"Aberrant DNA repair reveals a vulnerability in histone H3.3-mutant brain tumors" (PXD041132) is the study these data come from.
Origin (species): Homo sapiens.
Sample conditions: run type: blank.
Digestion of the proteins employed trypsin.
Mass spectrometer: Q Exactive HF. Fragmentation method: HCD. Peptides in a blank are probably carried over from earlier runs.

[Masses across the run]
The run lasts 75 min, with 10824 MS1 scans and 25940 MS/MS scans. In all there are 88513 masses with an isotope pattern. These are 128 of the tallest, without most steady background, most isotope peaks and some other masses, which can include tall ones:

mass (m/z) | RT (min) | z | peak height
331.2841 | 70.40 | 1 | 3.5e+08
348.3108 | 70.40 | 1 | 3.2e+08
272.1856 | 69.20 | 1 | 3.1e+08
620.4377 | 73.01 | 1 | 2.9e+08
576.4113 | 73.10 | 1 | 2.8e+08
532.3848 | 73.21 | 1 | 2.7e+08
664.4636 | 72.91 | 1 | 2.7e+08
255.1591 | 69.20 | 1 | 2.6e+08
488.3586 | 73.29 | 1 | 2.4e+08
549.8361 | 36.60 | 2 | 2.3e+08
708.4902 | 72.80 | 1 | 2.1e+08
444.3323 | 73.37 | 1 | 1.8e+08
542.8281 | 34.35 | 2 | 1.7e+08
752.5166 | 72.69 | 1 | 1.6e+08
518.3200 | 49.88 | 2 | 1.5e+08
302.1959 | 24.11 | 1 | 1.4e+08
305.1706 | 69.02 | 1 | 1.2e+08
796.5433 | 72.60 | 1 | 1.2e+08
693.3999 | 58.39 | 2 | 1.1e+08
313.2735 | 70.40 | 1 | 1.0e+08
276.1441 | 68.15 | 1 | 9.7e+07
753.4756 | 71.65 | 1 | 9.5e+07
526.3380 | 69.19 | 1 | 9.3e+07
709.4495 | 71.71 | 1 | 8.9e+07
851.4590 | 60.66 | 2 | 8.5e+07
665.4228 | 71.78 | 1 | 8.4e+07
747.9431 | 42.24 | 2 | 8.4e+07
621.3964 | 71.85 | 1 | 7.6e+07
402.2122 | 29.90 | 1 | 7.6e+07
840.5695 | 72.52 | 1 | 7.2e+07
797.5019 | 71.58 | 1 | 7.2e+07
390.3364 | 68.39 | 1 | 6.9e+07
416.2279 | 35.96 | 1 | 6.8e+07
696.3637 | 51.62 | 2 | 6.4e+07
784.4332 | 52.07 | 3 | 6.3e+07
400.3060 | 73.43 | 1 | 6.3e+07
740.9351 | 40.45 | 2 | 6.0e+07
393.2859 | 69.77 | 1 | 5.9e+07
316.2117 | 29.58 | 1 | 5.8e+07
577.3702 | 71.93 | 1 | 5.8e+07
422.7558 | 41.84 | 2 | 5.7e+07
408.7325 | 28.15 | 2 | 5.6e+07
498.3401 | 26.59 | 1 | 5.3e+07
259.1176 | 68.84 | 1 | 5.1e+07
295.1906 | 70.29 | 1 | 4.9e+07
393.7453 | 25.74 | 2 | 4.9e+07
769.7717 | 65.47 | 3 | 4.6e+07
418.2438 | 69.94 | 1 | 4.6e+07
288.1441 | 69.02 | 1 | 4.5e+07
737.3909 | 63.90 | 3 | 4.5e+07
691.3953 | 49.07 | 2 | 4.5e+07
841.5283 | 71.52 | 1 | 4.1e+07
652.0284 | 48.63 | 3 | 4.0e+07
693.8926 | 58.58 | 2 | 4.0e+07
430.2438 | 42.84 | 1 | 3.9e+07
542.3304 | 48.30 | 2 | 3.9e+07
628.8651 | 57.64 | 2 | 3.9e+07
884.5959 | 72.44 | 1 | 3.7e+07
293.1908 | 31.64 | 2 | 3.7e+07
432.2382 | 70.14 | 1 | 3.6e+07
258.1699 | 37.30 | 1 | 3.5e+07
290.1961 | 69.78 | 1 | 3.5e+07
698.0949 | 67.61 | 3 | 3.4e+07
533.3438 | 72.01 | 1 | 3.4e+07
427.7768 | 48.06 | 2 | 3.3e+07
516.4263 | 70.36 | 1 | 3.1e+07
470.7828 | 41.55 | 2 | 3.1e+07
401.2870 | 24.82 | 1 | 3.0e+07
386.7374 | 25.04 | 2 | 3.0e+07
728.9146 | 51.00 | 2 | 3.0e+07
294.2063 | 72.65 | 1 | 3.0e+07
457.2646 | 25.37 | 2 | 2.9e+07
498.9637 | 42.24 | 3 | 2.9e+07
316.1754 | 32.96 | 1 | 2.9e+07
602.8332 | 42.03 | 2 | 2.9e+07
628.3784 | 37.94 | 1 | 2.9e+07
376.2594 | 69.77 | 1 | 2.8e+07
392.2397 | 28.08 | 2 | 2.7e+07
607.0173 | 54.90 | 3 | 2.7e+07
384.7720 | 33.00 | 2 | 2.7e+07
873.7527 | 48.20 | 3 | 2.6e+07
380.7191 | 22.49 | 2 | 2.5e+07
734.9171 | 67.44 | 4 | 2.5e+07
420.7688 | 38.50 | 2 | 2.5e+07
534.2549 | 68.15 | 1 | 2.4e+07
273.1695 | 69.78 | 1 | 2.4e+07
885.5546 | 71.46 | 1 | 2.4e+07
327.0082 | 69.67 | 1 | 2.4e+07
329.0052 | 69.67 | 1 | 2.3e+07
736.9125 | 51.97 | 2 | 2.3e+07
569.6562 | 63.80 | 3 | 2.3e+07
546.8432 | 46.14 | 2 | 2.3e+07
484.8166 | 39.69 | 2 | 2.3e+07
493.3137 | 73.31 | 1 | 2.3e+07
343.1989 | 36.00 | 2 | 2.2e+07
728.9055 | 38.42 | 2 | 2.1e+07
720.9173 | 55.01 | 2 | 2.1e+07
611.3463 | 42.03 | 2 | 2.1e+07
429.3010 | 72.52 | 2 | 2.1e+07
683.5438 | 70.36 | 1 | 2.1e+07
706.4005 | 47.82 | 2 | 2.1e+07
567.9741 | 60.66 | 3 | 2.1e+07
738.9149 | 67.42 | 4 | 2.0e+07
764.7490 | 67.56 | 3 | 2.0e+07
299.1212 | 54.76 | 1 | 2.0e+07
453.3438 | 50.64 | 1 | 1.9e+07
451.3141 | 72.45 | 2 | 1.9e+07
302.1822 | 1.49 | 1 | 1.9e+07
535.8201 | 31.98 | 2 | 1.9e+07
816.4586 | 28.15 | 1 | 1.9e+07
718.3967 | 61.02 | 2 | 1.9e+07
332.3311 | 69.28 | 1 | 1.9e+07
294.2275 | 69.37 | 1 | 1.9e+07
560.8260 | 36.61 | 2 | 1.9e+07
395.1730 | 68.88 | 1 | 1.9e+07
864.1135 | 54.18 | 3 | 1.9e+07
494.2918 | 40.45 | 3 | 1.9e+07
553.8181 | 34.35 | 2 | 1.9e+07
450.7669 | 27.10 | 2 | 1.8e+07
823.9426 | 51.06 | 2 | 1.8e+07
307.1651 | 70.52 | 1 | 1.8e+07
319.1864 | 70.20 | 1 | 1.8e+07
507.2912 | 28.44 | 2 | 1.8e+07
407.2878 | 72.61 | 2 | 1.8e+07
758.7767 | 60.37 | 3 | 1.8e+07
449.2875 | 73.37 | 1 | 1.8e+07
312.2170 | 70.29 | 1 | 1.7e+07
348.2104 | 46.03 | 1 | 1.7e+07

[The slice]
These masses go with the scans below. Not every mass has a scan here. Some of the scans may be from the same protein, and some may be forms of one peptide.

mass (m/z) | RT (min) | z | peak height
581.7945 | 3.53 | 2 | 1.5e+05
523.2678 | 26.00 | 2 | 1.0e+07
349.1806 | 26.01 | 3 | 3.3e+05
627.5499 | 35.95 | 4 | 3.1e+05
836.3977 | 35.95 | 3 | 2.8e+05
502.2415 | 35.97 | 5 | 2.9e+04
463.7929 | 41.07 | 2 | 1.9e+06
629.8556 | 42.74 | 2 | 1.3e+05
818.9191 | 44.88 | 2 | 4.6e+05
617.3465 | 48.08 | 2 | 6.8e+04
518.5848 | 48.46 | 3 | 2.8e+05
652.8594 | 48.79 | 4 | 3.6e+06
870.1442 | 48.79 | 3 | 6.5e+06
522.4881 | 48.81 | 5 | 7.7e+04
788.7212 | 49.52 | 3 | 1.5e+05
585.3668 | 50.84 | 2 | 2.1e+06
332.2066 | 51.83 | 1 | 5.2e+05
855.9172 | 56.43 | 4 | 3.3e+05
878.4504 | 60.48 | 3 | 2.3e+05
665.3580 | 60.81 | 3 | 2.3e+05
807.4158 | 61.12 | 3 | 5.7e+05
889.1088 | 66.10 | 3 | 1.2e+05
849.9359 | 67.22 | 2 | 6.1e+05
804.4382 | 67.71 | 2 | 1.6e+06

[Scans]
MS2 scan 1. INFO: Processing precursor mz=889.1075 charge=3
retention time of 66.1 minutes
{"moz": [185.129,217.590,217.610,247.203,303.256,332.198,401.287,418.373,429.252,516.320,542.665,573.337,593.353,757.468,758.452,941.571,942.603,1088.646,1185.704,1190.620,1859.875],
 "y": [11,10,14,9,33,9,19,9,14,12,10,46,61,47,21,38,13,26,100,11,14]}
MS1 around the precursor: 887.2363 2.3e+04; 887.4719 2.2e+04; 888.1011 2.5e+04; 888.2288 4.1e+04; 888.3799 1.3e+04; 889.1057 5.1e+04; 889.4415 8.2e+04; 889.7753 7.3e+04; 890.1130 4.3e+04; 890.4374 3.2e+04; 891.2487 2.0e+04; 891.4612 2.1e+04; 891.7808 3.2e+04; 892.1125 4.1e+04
What each peak is: 401.287 = y3 +ILR | 516.320 = y4 +D | 573.337 = y5 +G | 941.571 = y7 +K(prop)K(prop) | 1088.646 = y8 +F | 1185.704 = y9 +P | 593.353 = y9²⁺ | 185.129 = b2 +AL | 332.198 = b3 +F | 429.252 = PFK(prop) internal
Top hit: ALFDFNGNDEEDLPFK(prop)K(prop)GDILR, 40%; alternatively none of these, 60%

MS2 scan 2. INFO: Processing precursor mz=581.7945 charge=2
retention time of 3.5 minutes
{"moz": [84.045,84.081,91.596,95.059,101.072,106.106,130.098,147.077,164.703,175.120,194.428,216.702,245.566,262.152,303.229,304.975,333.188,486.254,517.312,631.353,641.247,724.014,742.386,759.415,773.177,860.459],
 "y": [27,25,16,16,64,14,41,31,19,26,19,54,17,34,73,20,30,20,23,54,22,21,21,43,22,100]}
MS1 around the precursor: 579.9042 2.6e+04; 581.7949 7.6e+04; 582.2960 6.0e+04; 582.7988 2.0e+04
What each peak is: 175.120 = y1 +R | 262.152 = y2 +S | 333.188 = y3 +A | 517.312 = y4 +K(prop) | 631.353 = y5 +N | 759.415 = y6 +Q | 860.459 = y7 +T | 742.386 = y6-NH3 | 486.254 = y8-NH3²⁺ | 147.077 = a2 | 84.045 = Q-NH3 immonium | 101.072 = Q immonium
Top hit: SSQTQNK(prop)ASR, 90%

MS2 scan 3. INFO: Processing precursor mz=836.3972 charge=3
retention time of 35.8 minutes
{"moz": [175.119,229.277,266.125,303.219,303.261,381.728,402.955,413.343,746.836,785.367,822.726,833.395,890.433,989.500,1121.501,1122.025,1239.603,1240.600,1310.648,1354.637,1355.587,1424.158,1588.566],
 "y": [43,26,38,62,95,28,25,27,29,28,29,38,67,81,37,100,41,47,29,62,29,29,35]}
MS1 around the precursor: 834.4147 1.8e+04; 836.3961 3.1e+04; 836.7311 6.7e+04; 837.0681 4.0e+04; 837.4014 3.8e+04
What each peak is: 175.119 = y1 +R | 303.219 = y2 +K | 833.395 = y7 | 890.433 = y8 +G | 989.500 = y9 +V | 1239.603 = y11 +SY | 1354.637 = y12 +D | 266.125 = b2 +HQ | 1240.600 = y11 iso1
Top hit: HQGVMVGMGQKDSYVGDEAQSKR, 90%

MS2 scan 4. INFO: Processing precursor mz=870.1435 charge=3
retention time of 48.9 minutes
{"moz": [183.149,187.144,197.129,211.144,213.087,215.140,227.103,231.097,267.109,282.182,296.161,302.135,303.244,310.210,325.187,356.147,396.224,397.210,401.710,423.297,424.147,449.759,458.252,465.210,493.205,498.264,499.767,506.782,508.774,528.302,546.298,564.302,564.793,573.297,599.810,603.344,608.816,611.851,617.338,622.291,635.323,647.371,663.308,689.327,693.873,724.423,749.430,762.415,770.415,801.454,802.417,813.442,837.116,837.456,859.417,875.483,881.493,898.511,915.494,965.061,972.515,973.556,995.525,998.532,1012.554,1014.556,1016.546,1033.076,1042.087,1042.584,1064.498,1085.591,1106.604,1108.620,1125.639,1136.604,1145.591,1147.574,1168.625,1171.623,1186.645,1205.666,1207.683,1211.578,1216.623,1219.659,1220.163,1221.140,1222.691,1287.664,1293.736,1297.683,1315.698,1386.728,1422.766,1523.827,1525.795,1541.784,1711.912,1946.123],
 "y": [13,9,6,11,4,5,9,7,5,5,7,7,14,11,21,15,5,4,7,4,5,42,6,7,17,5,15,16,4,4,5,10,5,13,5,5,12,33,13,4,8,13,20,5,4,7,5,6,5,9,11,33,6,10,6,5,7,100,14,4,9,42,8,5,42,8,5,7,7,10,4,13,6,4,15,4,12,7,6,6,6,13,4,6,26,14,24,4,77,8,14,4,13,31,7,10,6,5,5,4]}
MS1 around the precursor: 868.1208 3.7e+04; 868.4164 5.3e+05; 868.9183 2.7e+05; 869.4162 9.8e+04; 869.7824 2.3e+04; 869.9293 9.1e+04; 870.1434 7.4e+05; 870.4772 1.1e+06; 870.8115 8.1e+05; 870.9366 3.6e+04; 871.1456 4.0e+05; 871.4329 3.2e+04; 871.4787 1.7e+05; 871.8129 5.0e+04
What each peak is: 546.298 = y4 | 617.338 = y5 +A | 801.454 = y6 +K(prop) | 898.511 = y7 +P | 449.759 = y7²⁺ | 1012.554 = y8 +N | 506.782 = y8²⁺ | 1125.639 = y9 +L | 1222.691 = y10 +P | 611.851 = y10²⁺ | 1293.736 = y11 +A | 647.371 = y11²⁺ | 1422.766 = y12 +E | 1523.827 = y13 +T | 762.415 = y13²⁺ | 875.483 = y15²⁺ +LL | 1946.123 = y17 +PV | 973.556 = y17²⁺ | 1042.087 = y18²⁺ +H | 1106.604 = y19²⁺ +E | 1219.659 = y21²⁺ +PE | 813.442 = y21³⁺ | 837.116 = y22³⁺ +A | 397.210 = b4 | 663.308 = b6 +EH | 859.417 = b8 +PV | 972.515 = b9 +L | 1085.591 = b10 +L | 1186.645 = b11 +T | 1315.698 = b12 +E | 1386.728 = b13 +A | 693.873 = b13²⁺ | 881.493 = y7-NH3 | 995.525 = y8-NH3 | 498.264 = y8-NH3²⁺ | 1108.620 = y9-NH3 | 1205.666 = y10-NH3 | 603.344 = y10-NH3²⁺ | 965.061 = y17-NH3²⁺ | 1033.076 = y18-H2O²⁺ | 1168.625 = b11-H2O | 1297.683 = b12-H2O | 183.149 = PL-CO internal | 187.144 = LT-CO internal | 197.129 = PV internal | 211.144 = PL internal | 213.087 = TE-H2O internal | 215.140 = LT internal | 227.103 = PE internal | 231.097 = TE internal | 267.109 = EH internal | 282.182 = PK(prop) internal | 302.135 = TEA internal | 310.210 = PVL internal | 325.187 = PLN internal | 356.147 = PEE internal | 396.224 = NPK(prop) internal | 423.297 = PVLL internal | 493.205 = PEEH internal | 689.327 = PEEHPV internal | 837.456 = y22³⁺ iso1 | 1042.584 = y18²⁺ iso1 | 1220.163 = y21²⁺ iso1
Top hit: VAPEEHPVLLTEAPLNPK(prop)ANREK, 90%

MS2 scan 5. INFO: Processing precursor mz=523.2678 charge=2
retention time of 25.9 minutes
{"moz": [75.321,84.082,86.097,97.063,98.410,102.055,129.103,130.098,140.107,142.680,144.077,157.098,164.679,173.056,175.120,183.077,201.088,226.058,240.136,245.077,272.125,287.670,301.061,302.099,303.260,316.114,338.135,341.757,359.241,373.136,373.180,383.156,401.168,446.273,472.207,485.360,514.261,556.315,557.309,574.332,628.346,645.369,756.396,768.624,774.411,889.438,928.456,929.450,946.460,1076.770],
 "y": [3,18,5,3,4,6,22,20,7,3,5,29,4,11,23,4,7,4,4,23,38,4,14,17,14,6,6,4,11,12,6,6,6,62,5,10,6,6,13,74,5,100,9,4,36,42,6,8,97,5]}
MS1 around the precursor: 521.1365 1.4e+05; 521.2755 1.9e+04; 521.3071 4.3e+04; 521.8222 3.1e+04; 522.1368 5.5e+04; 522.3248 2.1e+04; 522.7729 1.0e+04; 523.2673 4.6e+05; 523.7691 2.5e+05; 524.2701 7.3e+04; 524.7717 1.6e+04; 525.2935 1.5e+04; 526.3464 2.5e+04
What each peak is: 175.120 = y1 +R | 359.241 = y2 +K(prop) | 446.273 = y3 +S | 574.332 = y4 +Q | 287.670 = y4²⁺ | 645.369 = y5 +A | 774.411 = y6 +E | 889.438 = y7 +D | 946.460 = y8 +G | 157.098 = b2 +VG | 272.125 = b3 +D | 401.168 = b4 +E | 472.207 = b5 +A | 557.309 = y4-NH3 | 628.346 = y5-NH3 | 756.396 = y6-H2O | 928.456 = y8-H2O | 383.156 = b4-H2O | 129.103 = a2 | 514.261 = precursor-H2O²⁺ | 173.056 = GD internal | 183.077 = EA-H2O internal | 201.088 = EA internal | 245.077 = DE internal | 302.099 = GDE internal | 316.114 = DEA internal | 373.136 = GDEA internal | 102.055 = E immonium
Top hit: VGDEAQSK(prop)R, 90%

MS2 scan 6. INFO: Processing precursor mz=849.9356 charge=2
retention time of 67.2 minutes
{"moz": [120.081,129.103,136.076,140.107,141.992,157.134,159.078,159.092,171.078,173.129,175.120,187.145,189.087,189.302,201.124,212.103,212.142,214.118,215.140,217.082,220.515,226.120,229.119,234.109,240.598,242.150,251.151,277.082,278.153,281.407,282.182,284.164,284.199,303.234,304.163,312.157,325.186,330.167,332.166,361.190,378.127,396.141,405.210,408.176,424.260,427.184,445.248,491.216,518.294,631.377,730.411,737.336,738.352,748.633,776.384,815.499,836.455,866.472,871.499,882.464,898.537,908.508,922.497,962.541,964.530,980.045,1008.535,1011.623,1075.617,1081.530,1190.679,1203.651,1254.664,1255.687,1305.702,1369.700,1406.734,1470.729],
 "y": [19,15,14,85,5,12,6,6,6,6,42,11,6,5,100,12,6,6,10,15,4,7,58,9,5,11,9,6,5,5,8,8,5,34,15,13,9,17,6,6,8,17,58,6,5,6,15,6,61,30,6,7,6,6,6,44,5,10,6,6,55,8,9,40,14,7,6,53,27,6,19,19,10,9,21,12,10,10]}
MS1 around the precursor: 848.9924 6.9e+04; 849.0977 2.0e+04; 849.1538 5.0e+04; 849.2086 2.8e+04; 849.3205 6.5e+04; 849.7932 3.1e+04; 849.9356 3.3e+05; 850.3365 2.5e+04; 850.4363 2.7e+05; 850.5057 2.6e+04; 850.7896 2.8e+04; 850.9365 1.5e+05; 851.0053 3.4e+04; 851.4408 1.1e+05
What each peak is: 175.120 = y1 +R | 304.163 = y2 +E | 405.210 = y3 +T | 518.294 = y4 +L | 631.377 = y5 +I | 1254.664 = y9 | 1369.700 = y10 +D | 229.119 = b2 +DL | 330.167 = b3 +T | 1190.679 = y9-CH4SO | 1305.702 = y10-CH4SO | 312.157 = b3-H2O | 427.184 = b4-H2O | 201.124 = a2 | 136.076 = Y immonium
Top hit: DLTDYLM(ox)K(lac)ILTER, 75%; alternatively none of these, 25%

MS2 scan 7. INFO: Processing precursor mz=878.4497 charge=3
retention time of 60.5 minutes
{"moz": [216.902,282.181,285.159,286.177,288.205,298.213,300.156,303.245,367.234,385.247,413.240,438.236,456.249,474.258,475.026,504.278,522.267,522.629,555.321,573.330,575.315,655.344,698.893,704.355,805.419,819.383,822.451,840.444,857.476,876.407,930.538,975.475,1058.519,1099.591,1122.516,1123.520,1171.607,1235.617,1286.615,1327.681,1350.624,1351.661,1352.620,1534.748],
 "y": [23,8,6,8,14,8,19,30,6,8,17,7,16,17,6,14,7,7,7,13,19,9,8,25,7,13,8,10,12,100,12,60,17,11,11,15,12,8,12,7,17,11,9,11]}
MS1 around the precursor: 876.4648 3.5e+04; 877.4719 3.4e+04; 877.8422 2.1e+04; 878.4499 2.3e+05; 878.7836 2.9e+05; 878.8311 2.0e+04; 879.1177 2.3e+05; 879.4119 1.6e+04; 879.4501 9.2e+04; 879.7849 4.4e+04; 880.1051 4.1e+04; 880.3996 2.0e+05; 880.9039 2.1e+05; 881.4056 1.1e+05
What each peak is: 288.205 = y2 +LR | 504.278 = y4 +SE | 575.315 = y5 +A | 704.355 = y6 +E | 819.383 = y7 +D | 876.407 = y8 +G | 975.475 = y9 +V | 1122.516 = y10 +M(ox) | 1235.617 = y11 +L | 1350.624 = y12 +D | 1534.748 = y13 +K(prop) | 474.258 = b4 | 573.330 = b5 +V | 857.476 = b8 +GNI | 1099.591 = b10 +EI | 1058.519 = y10-CH4SO | 456.249 = b4-H2O | 555.321 = b5-H2O | 840.444 = b8-NH3 | 286.177 = TK(prop) internal | 298.213 = IK(prop) internal | 300.156 = K(prop)D internal | 367.234 = TK(prop)V-H2O internal | 385.247 = TK(prop)V internal | 413.240 = IK(prop)D internal | 1123.520 = y10 iso1
Top hit: STTK(prop)VGNIEIK(prop)DLM(ox)VGDEASELR, 90%

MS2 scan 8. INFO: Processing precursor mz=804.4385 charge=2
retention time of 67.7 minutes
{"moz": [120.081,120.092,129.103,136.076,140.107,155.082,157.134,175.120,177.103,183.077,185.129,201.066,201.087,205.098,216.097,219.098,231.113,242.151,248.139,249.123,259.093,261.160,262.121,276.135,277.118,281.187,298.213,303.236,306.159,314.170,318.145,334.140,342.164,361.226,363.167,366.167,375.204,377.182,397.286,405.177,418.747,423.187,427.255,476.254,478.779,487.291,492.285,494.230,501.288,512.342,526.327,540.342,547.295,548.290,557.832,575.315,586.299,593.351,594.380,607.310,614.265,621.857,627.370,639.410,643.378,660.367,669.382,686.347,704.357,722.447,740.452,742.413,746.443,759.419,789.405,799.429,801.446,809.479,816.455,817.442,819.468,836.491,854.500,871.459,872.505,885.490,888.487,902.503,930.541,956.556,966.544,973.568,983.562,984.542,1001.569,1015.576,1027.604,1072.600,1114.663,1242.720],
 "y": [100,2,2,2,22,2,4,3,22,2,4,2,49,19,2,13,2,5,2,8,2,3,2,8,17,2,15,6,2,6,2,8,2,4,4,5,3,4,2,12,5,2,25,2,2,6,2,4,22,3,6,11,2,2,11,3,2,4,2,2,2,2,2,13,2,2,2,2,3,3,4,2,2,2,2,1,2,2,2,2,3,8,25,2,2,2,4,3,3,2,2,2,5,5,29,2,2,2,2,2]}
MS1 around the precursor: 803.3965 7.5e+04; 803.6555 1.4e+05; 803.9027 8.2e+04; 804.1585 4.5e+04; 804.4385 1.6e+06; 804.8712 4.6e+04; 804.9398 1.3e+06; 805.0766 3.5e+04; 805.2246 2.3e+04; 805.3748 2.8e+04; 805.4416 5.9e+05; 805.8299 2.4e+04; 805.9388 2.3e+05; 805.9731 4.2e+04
What each peak is: 219.098 = y2 +EA | 366.167 = y3 +F | 423.187 = y4 +G | 494.230 = y5 +A | 607.310 = y6 +L | 298.213 = b2 +LK(prop) | 427.255 = b3 +E | 540.342 = b4 +I | 639.410 = b5 +V | 740.452 = b6 +T | 854.500 = b7 +N | 1001.569 = b8 +F | 501.288 = b8²⁺ | 1114.663 = b9 +L | 557.832 = b9²⁺ | 593.351 = b10²⁺ +A | 1242.720 = b11 +G | 621.857 = b11²⁺ | 201.087 = y2-H2O | 405.177 = y4-H2O | 281.187 = b2-NH3 | 722.447 = b6-H2O | 836.491 = b7-H2O | 418.747 = b7-H2O²⁺ | 983.562 = b8-H2O | 984.542 = b8-NH3 | 492.285 = b8-H2O²⁺ | 512.342 = a4 | 973.568 = a8 | 157.134 = LA-CO internal | 177.103 = GF-CO internal | 185.129 = LA internal | 205.098 = GF internal | 216.097 = TN internal | 242.151 = LAG internal | 249.123 = FE-CO internal | 261.160 = FL internal | 262.121 = NF internal | 276.135 = AGF internal | 277.118 = FE internal | 314.170 = K(prop)E internal | 334.140 = GFE internal | 363.167 = TNF internal | 375.204 = NFL internal | 476.254 = TNFL internal | 526.327 = K(prop)EIV internal | 120.081 = F immonium
Top hit: LK(prop)EIVTNFLAGFEA, 90%

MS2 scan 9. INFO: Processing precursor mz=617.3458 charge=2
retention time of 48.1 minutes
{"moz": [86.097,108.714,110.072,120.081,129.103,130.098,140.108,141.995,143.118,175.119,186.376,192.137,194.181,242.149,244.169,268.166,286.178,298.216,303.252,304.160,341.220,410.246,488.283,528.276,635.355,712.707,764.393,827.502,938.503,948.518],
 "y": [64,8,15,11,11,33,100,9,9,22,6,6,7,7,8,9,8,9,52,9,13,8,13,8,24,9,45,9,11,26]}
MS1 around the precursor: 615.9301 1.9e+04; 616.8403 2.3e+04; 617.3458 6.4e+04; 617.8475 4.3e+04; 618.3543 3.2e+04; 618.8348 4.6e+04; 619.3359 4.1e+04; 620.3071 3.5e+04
What each peak is: 175.119 = y1 +R | 304.160 = y2 +E | 488.283 = y3 +K(prop) | 635.355 = y4 +F | 764.393 = y5 +E | 948.518 = y6 +K(prop) | 286.178 = b3 +ATL | 268.166 = b3-H2O | 86.097 = L/I immonium | 120.081 = F immonium
Top hit: ATLK(prop)EFK(prop)ER, 90%

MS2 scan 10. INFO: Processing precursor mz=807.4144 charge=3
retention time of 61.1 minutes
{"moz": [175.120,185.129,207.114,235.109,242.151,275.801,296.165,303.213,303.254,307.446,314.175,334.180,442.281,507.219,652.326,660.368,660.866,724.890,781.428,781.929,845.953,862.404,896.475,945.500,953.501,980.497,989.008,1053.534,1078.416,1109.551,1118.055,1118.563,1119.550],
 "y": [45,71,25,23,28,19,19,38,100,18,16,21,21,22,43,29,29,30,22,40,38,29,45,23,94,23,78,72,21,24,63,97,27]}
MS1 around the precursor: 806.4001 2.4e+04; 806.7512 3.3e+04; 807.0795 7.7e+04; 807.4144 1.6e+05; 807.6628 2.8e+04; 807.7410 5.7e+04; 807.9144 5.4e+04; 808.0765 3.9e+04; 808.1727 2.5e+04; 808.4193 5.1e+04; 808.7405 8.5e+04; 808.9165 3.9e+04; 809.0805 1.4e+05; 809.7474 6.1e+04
What each peak is: 175.120 = y1 +R | 652.326 = y4 +WYQ | 660.368 = y9²⁺ | 724.890 = y10²⁺ +E | 781.428 = y11²⁺ +L | 845.953 = y12²⁺ +E | 896.475 = y13²⁺ +T | 953.501 = y14²⁺ +N | 989.008 = y15²⁺ +A | 1053.534 = y16²⁺ +E | 1118.055 = y17²⁺ +E | 185.129 = b2 +AL | 314.175 = b3 +E | 980.497 = y15-NH3²⁺ | 1109.551 = y17-NH3²⁺ | 296.165 = b3-H2O | 660.866 = y9²⁺ iso1 | 781.929 = y11²⁺ iso1 | 1118.563 = y17²⁺ iso1
Top hit: ALEEANTELEVK(prop)IRDWYQR isolated at M+1, 90%

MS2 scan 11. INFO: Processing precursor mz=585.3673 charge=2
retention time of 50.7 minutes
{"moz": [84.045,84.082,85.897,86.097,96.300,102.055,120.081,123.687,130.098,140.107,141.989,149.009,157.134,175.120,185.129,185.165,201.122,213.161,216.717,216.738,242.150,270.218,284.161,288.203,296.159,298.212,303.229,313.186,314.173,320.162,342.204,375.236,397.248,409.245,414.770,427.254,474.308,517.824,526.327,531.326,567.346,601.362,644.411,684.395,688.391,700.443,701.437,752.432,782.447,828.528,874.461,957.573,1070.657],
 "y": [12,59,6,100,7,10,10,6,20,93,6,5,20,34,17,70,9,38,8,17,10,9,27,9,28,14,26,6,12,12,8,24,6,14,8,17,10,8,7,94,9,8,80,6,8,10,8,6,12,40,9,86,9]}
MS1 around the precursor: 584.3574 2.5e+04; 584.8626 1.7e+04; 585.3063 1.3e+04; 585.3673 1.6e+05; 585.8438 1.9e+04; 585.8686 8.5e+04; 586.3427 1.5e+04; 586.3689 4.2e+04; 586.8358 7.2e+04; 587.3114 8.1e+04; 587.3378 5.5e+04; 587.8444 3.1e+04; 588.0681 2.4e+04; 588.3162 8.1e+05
What each peak is: 175.120 = y1 +R | 375.236 = y3 +TV | 474.308 = y4 +V | 531.326 = y5 +G | 644.411 = y6 +L | 828.528 = y7 +K(prop) | 414.770 = y7²⁺ | 957.573 = y8 +E | 1070.657 = y9 +L | 213.161 = b2 +VL | 342.204 = b3 +E | 526.327 = b4 +K(prop) | 185.165 = a2 | 201.122 = VT internal | 270.218 = K(prop)L-CO internal | 296.159 = EK(prop)-H2O internal | 298.212 = K(prop)L internal | 314.173 = EK(prop) internal | 409.245 = LEK(prop)-H2O internal | 427.254 = LEK(prop) internal | 84.045 = E-H2O immonium | 86.097 = L/I immonium | 102.055 = E immonium
Top hit: VLEK(prop)LGVTVR, 90%

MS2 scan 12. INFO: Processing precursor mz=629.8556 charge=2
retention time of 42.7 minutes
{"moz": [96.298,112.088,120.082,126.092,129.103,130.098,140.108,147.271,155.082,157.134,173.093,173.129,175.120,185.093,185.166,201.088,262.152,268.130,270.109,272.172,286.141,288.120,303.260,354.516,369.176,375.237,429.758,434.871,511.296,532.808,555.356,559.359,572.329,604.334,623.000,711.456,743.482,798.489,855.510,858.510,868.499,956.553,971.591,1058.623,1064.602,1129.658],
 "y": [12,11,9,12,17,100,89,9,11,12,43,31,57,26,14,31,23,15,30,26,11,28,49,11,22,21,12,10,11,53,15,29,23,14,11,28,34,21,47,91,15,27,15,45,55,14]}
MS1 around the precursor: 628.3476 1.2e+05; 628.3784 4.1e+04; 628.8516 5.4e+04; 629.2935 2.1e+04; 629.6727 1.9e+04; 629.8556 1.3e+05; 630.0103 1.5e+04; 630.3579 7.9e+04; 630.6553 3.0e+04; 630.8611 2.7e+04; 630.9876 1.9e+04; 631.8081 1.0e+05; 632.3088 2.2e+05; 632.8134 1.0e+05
What each peak is: 175.120 = y1 +R | 262.152 = y2 +S | 375.237 = y3 +I | 559.359 = y4 +K(prop) | 743.482 = y5 +K(prop) | 858.510 = y6 +D | 429.758 = y6²⁺ | 971.591 = y7 +I | 1058.623 = y8 +S | 201.088 = b2 +AE | 288.120 = b3 +S | 270.109 = b3-H2O | 173.093 = a2 | 112.088 = R-NH3 immonium
Top hit: AESIDK(prop)K(prop)ISR, 90%

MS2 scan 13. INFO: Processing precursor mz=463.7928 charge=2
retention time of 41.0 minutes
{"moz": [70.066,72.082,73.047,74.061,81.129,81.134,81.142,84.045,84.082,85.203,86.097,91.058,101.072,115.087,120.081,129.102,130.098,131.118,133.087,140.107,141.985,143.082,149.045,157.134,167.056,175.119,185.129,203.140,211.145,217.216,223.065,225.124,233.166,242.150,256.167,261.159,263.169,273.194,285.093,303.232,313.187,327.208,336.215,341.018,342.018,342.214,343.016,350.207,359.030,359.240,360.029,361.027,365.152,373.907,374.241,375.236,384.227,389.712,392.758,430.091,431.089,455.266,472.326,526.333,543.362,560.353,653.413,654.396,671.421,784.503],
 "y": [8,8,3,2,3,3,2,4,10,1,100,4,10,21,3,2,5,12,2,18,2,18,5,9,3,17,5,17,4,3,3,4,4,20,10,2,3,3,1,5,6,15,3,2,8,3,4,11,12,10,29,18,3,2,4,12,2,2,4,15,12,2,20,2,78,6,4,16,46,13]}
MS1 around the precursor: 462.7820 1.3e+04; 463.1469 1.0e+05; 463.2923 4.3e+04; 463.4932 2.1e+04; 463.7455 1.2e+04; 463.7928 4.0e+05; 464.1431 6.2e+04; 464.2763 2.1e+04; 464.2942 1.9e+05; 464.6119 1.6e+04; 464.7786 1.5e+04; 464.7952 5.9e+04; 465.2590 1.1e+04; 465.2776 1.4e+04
What each peak is: 175.119 = y1 +R | 359.240 = y2 +K(prop) | 472.326 = y3 +L | 543.362 = y4 +A | 671.421 = y5 +Q | 336.215 = y5²⁺ | 784.503 = y6 +L | 392.758 = y6²⁺ | 143.082 = b2 +AA | 256.167 = b3 +L | 384.227 = b4 +Q | 455.266 = b5 +A | 342.214 = y2-NH3 | 526.333 = y4-NH3 | 654.396 = y5-NH3 | 115.087 = a2 | 157.134 = AL-CO internal | 185.129 = AL internal | 242.150 = LQ internal | 313.187 = ALQ internal | 84.045 = Q-NH3 immonium | 86.097 = L/I immonium | 101.072 = Q immonium
Top hit: AALQALK(prop)R, 90%

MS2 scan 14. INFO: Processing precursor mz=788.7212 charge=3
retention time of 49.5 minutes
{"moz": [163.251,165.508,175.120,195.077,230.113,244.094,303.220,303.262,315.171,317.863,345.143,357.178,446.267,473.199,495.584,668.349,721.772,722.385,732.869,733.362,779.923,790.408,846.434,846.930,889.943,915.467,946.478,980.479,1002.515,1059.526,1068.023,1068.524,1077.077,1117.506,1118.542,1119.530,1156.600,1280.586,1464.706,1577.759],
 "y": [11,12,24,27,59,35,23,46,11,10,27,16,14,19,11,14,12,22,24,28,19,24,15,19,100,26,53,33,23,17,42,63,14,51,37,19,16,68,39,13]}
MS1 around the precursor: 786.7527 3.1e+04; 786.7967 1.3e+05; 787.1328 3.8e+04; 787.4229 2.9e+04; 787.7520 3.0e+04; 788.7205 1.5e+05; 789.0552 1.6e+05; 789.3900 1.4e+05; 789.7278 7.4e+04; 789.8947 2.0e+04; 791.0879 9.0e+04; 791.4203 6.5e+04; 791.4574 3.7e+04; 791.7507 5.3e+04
What each peak is: 175.120 = y1 +R | 446.267 = y3 +K(prop)S | 722.385 = y5 +FE | 980.479 = y7 +EE | 1117.506 = y8 +H | 1280.586 = y9 +Y | 1464.706 = y10 +K(prop) | 732.869 = y10²⁺ | 846.434 = y12²⁺ +NI | 889.943 = y13²⁺ +S | 946.478 = y14²⁺ +I | 1068.023 = y16²⁺ +DQ | 230.113 = b2 +TQ | 345.143 = b3 +D | 473.199 = b4 +Q | 1059.526 = y16-NH3²⁺ | 244.094 = QD internal | 357.178 = DQI internal | 846.930 = y12²⁺ iso1 | 1068.524 = y16²⁺ iso1
Top hit: TQDQISNIK(prop)YHEEFEK(prop)SR, 90%

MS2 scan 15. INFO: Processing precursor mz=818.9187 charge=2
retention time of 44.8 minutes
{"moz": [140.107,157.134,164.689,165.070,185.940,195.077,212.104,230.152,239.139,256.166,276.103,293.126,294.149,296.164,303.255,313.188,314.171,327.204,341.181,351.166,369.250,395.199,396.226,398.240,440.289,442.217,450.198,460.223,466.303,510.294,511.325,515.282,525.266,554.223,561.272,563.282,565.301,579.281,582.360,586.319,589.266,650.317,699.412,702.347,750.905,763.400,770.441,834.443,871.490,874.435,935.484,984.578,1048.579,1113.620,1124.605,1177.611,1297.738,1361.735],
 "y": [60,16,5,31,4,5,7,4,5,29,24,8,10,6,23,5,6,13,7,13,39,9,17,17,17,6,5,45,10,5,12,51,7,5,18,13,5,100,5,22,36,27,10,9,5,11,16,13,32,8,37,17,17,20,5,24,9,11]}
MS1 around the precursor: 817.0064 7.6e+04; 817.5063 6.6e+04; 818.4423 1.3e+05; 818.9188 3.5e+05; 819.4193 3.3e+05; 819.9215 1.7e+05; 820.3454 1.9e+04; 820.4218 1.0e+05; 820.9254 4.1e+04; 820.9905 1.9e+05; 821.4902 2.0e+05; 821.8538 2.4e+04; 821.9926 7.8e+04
What each peak is: 294.149 = y2 +M(ox)K | 395.199 = y3 +T | 579.281 = y5 +PS | 650.317 = y6 +A | 763.400 = y7 +L | 834.443 = y8 +A | 935.484 = y9 +T | 1048.579 = y10 +I | 1177.611 = y11 +E | 460.223 = b3 +MQK(lac) | 589.266 = b4 +E | 702.347 = b5 +I | 874.435 = b7 +TA | 230.152 = y2-CH4SO | 515.282 = y5-CH4SO | 561.272 = y5-H2O | 586.319 = y6-CH4SO | 770.441 = y8-CH4SO | 871.490 = y9-CH4SO | 984.578 = y10-CH4SO | 1113.620 = y11-CH4SO | 442.217 = b3-H2O | 256.166 = ALA internal
Top hit: MQK(lac)EITALAPSTM(ox)K, 75%; alternatively none of these, 25%

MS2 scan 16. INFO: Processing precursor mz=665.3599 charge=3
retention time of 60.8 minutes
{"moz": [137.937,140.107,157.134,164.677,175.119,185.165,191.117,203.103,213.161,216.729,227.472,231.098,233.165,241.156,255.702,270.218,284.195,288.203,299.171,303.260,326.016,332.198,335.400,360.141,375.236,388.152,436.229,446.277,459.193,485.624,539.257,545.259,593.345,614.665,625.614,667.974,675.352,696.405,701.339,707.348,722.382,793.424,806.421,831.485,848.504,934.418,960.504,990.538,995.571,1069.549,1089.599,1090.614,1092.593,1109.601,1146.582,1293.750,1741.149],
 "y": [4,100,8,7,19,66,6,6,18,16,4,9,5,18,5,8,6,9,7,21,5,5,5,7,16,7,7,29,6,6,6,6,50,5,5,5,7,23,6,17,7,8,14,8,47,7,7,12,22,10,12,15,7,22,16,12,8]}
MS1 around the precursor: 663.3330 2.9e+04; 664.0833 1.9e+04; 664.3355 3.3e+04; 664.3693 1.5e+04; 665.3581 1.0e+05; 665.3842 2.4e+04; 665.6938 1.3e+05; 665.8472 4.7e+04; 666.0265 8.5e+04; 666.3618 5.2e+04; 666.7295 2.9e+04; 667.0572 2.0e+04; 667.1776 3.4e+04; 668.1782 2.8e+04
What each peak is: 175.119 = y1 +R | 288.203 = y2 +L | 375.236 = y3 +S | 446.277 = y4 +A | 593.345 = y5 +F | 848.504 = y7 +K(prop)A | 995.571 = y8 +F | 1109.601 = y9 +N | 1293.750 = y10 +K(prop) | 213.161 = b2 +VI | 701.339 = b6 | 1146.582 = b9 +K(prop)NF | 831.485 = y7-NH3 | 1092.593 = y9-NH3 | 185.165 = a2 | 203.103 = TE-CO internal | 231.098 = TE internal | 299.171 = K(prop)N internal | 332.198 = FK(prop) internal | 360.141 = TEE internal
Top hit: VITEEEK(prop)NFK(prop)AFASLR, 90%

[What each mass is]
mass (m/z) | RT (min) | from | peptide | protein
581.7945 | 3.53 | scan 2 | SSQTQNK(prop)ASR | SET (or a close relative)
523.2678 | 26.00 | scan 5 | VGDEAQSK(prop)R | ACTG1 (or a close relative)
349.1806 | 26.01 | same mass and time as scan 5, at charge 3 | VGDEAQSK(prop)R | ACTG1 (or a close relative)
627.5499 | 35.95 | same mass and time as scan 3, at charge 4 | HQGVMVGMGQKDSYVGDEAQSKR | ACTG1 (or a close relative)
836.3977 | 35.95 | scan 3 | HQGVMVGMGQKDSYVGDEAQSKR | ACTG1 (or a close relative)
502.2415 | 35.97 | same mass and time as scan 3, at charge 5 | HQGVMVGMGQKDSYVGDEAQSKR | ACTG1 (or a close relative)
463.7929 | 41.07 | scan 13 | AALQALK(prop)R | CHMP4B (or a close relative)
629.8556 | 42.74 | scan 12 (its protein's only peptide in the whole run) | AESIDK(prop)K(prop)ISR | CHMP5 (rests on one peptide)
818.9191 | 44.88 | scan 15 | MQK(lac)EITALAPSTM(ox)K (uncertain) | ACTG1 (or a close relative), if the peptide is right
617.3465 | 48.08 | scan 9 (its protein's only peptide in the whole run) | ATLK(prop)EFK(prop)ER | SHMT1 (rests on one peptide)
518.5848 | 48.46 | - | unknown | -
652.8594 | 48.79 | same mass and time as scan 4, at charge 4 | VAPEEHPVLLTEAPLNPK(prop)ANREK | ACTG1 (or a close relative)
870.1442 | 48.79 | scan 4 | VAPEEHPVLLTEAPLNPK(prop)ANREK | ACTG1 (or a close relative)
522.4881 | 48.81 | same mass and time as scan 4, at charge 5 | VAPEEHPVLLTEAPLNPK(prop)ANREK | ACTG1 (or a close relative)
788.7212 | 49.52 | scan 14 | TQDQISNIK(prop)YHEEFEK(prop)SR | LASP1
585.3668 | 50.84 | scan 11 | VLEK(prop)LGVTVR | ACTR2
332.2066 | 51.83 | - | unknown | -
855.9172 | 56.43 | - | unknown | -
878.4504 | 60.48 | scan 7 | STTK(prop)VGNIEIK(prop)DLM(ox)VGDEASELR | ACTR2
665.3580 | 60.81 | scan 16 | VITEEEK(prop)NFK(prop)AFASLR | RPL13
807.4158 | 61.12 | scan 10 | ALEEANTELEVK(prop)IRDWYQR isolated at M+1 | KRT17 (or a close relative), a contaminant
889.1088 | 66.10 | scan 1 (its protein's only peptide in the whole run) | ALFDFNGNDEEDLPFK(prop)K(prop)GDILR (only a guess) | CRK, if the peptide is right (rests on one peptide)
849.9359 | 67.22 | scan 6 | DLTDYLM(ox)K(lac)ILTER (uncertain) | ACTG1 (or a close relative), if the peptide is right
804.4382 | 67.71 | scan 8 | LK(prop)EIVTNFLAGFEA | ATP5F1A

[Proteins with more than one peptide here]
- Scans 3, 4 and 5: 3 peptides of Actin, cytoplasmic 2 (ACTG1, P63261). These scans cover residues 40-62 and 96-118 of its 375 residues. Each could also come from a close relative. Scans 6 and 15 may belong here too.
- Scans 7 and 11: 2 peptides of Actin-related protein 2 (ACTR2, P61160). These scans cover residues 43-65 and 385-394 of its 394 residues.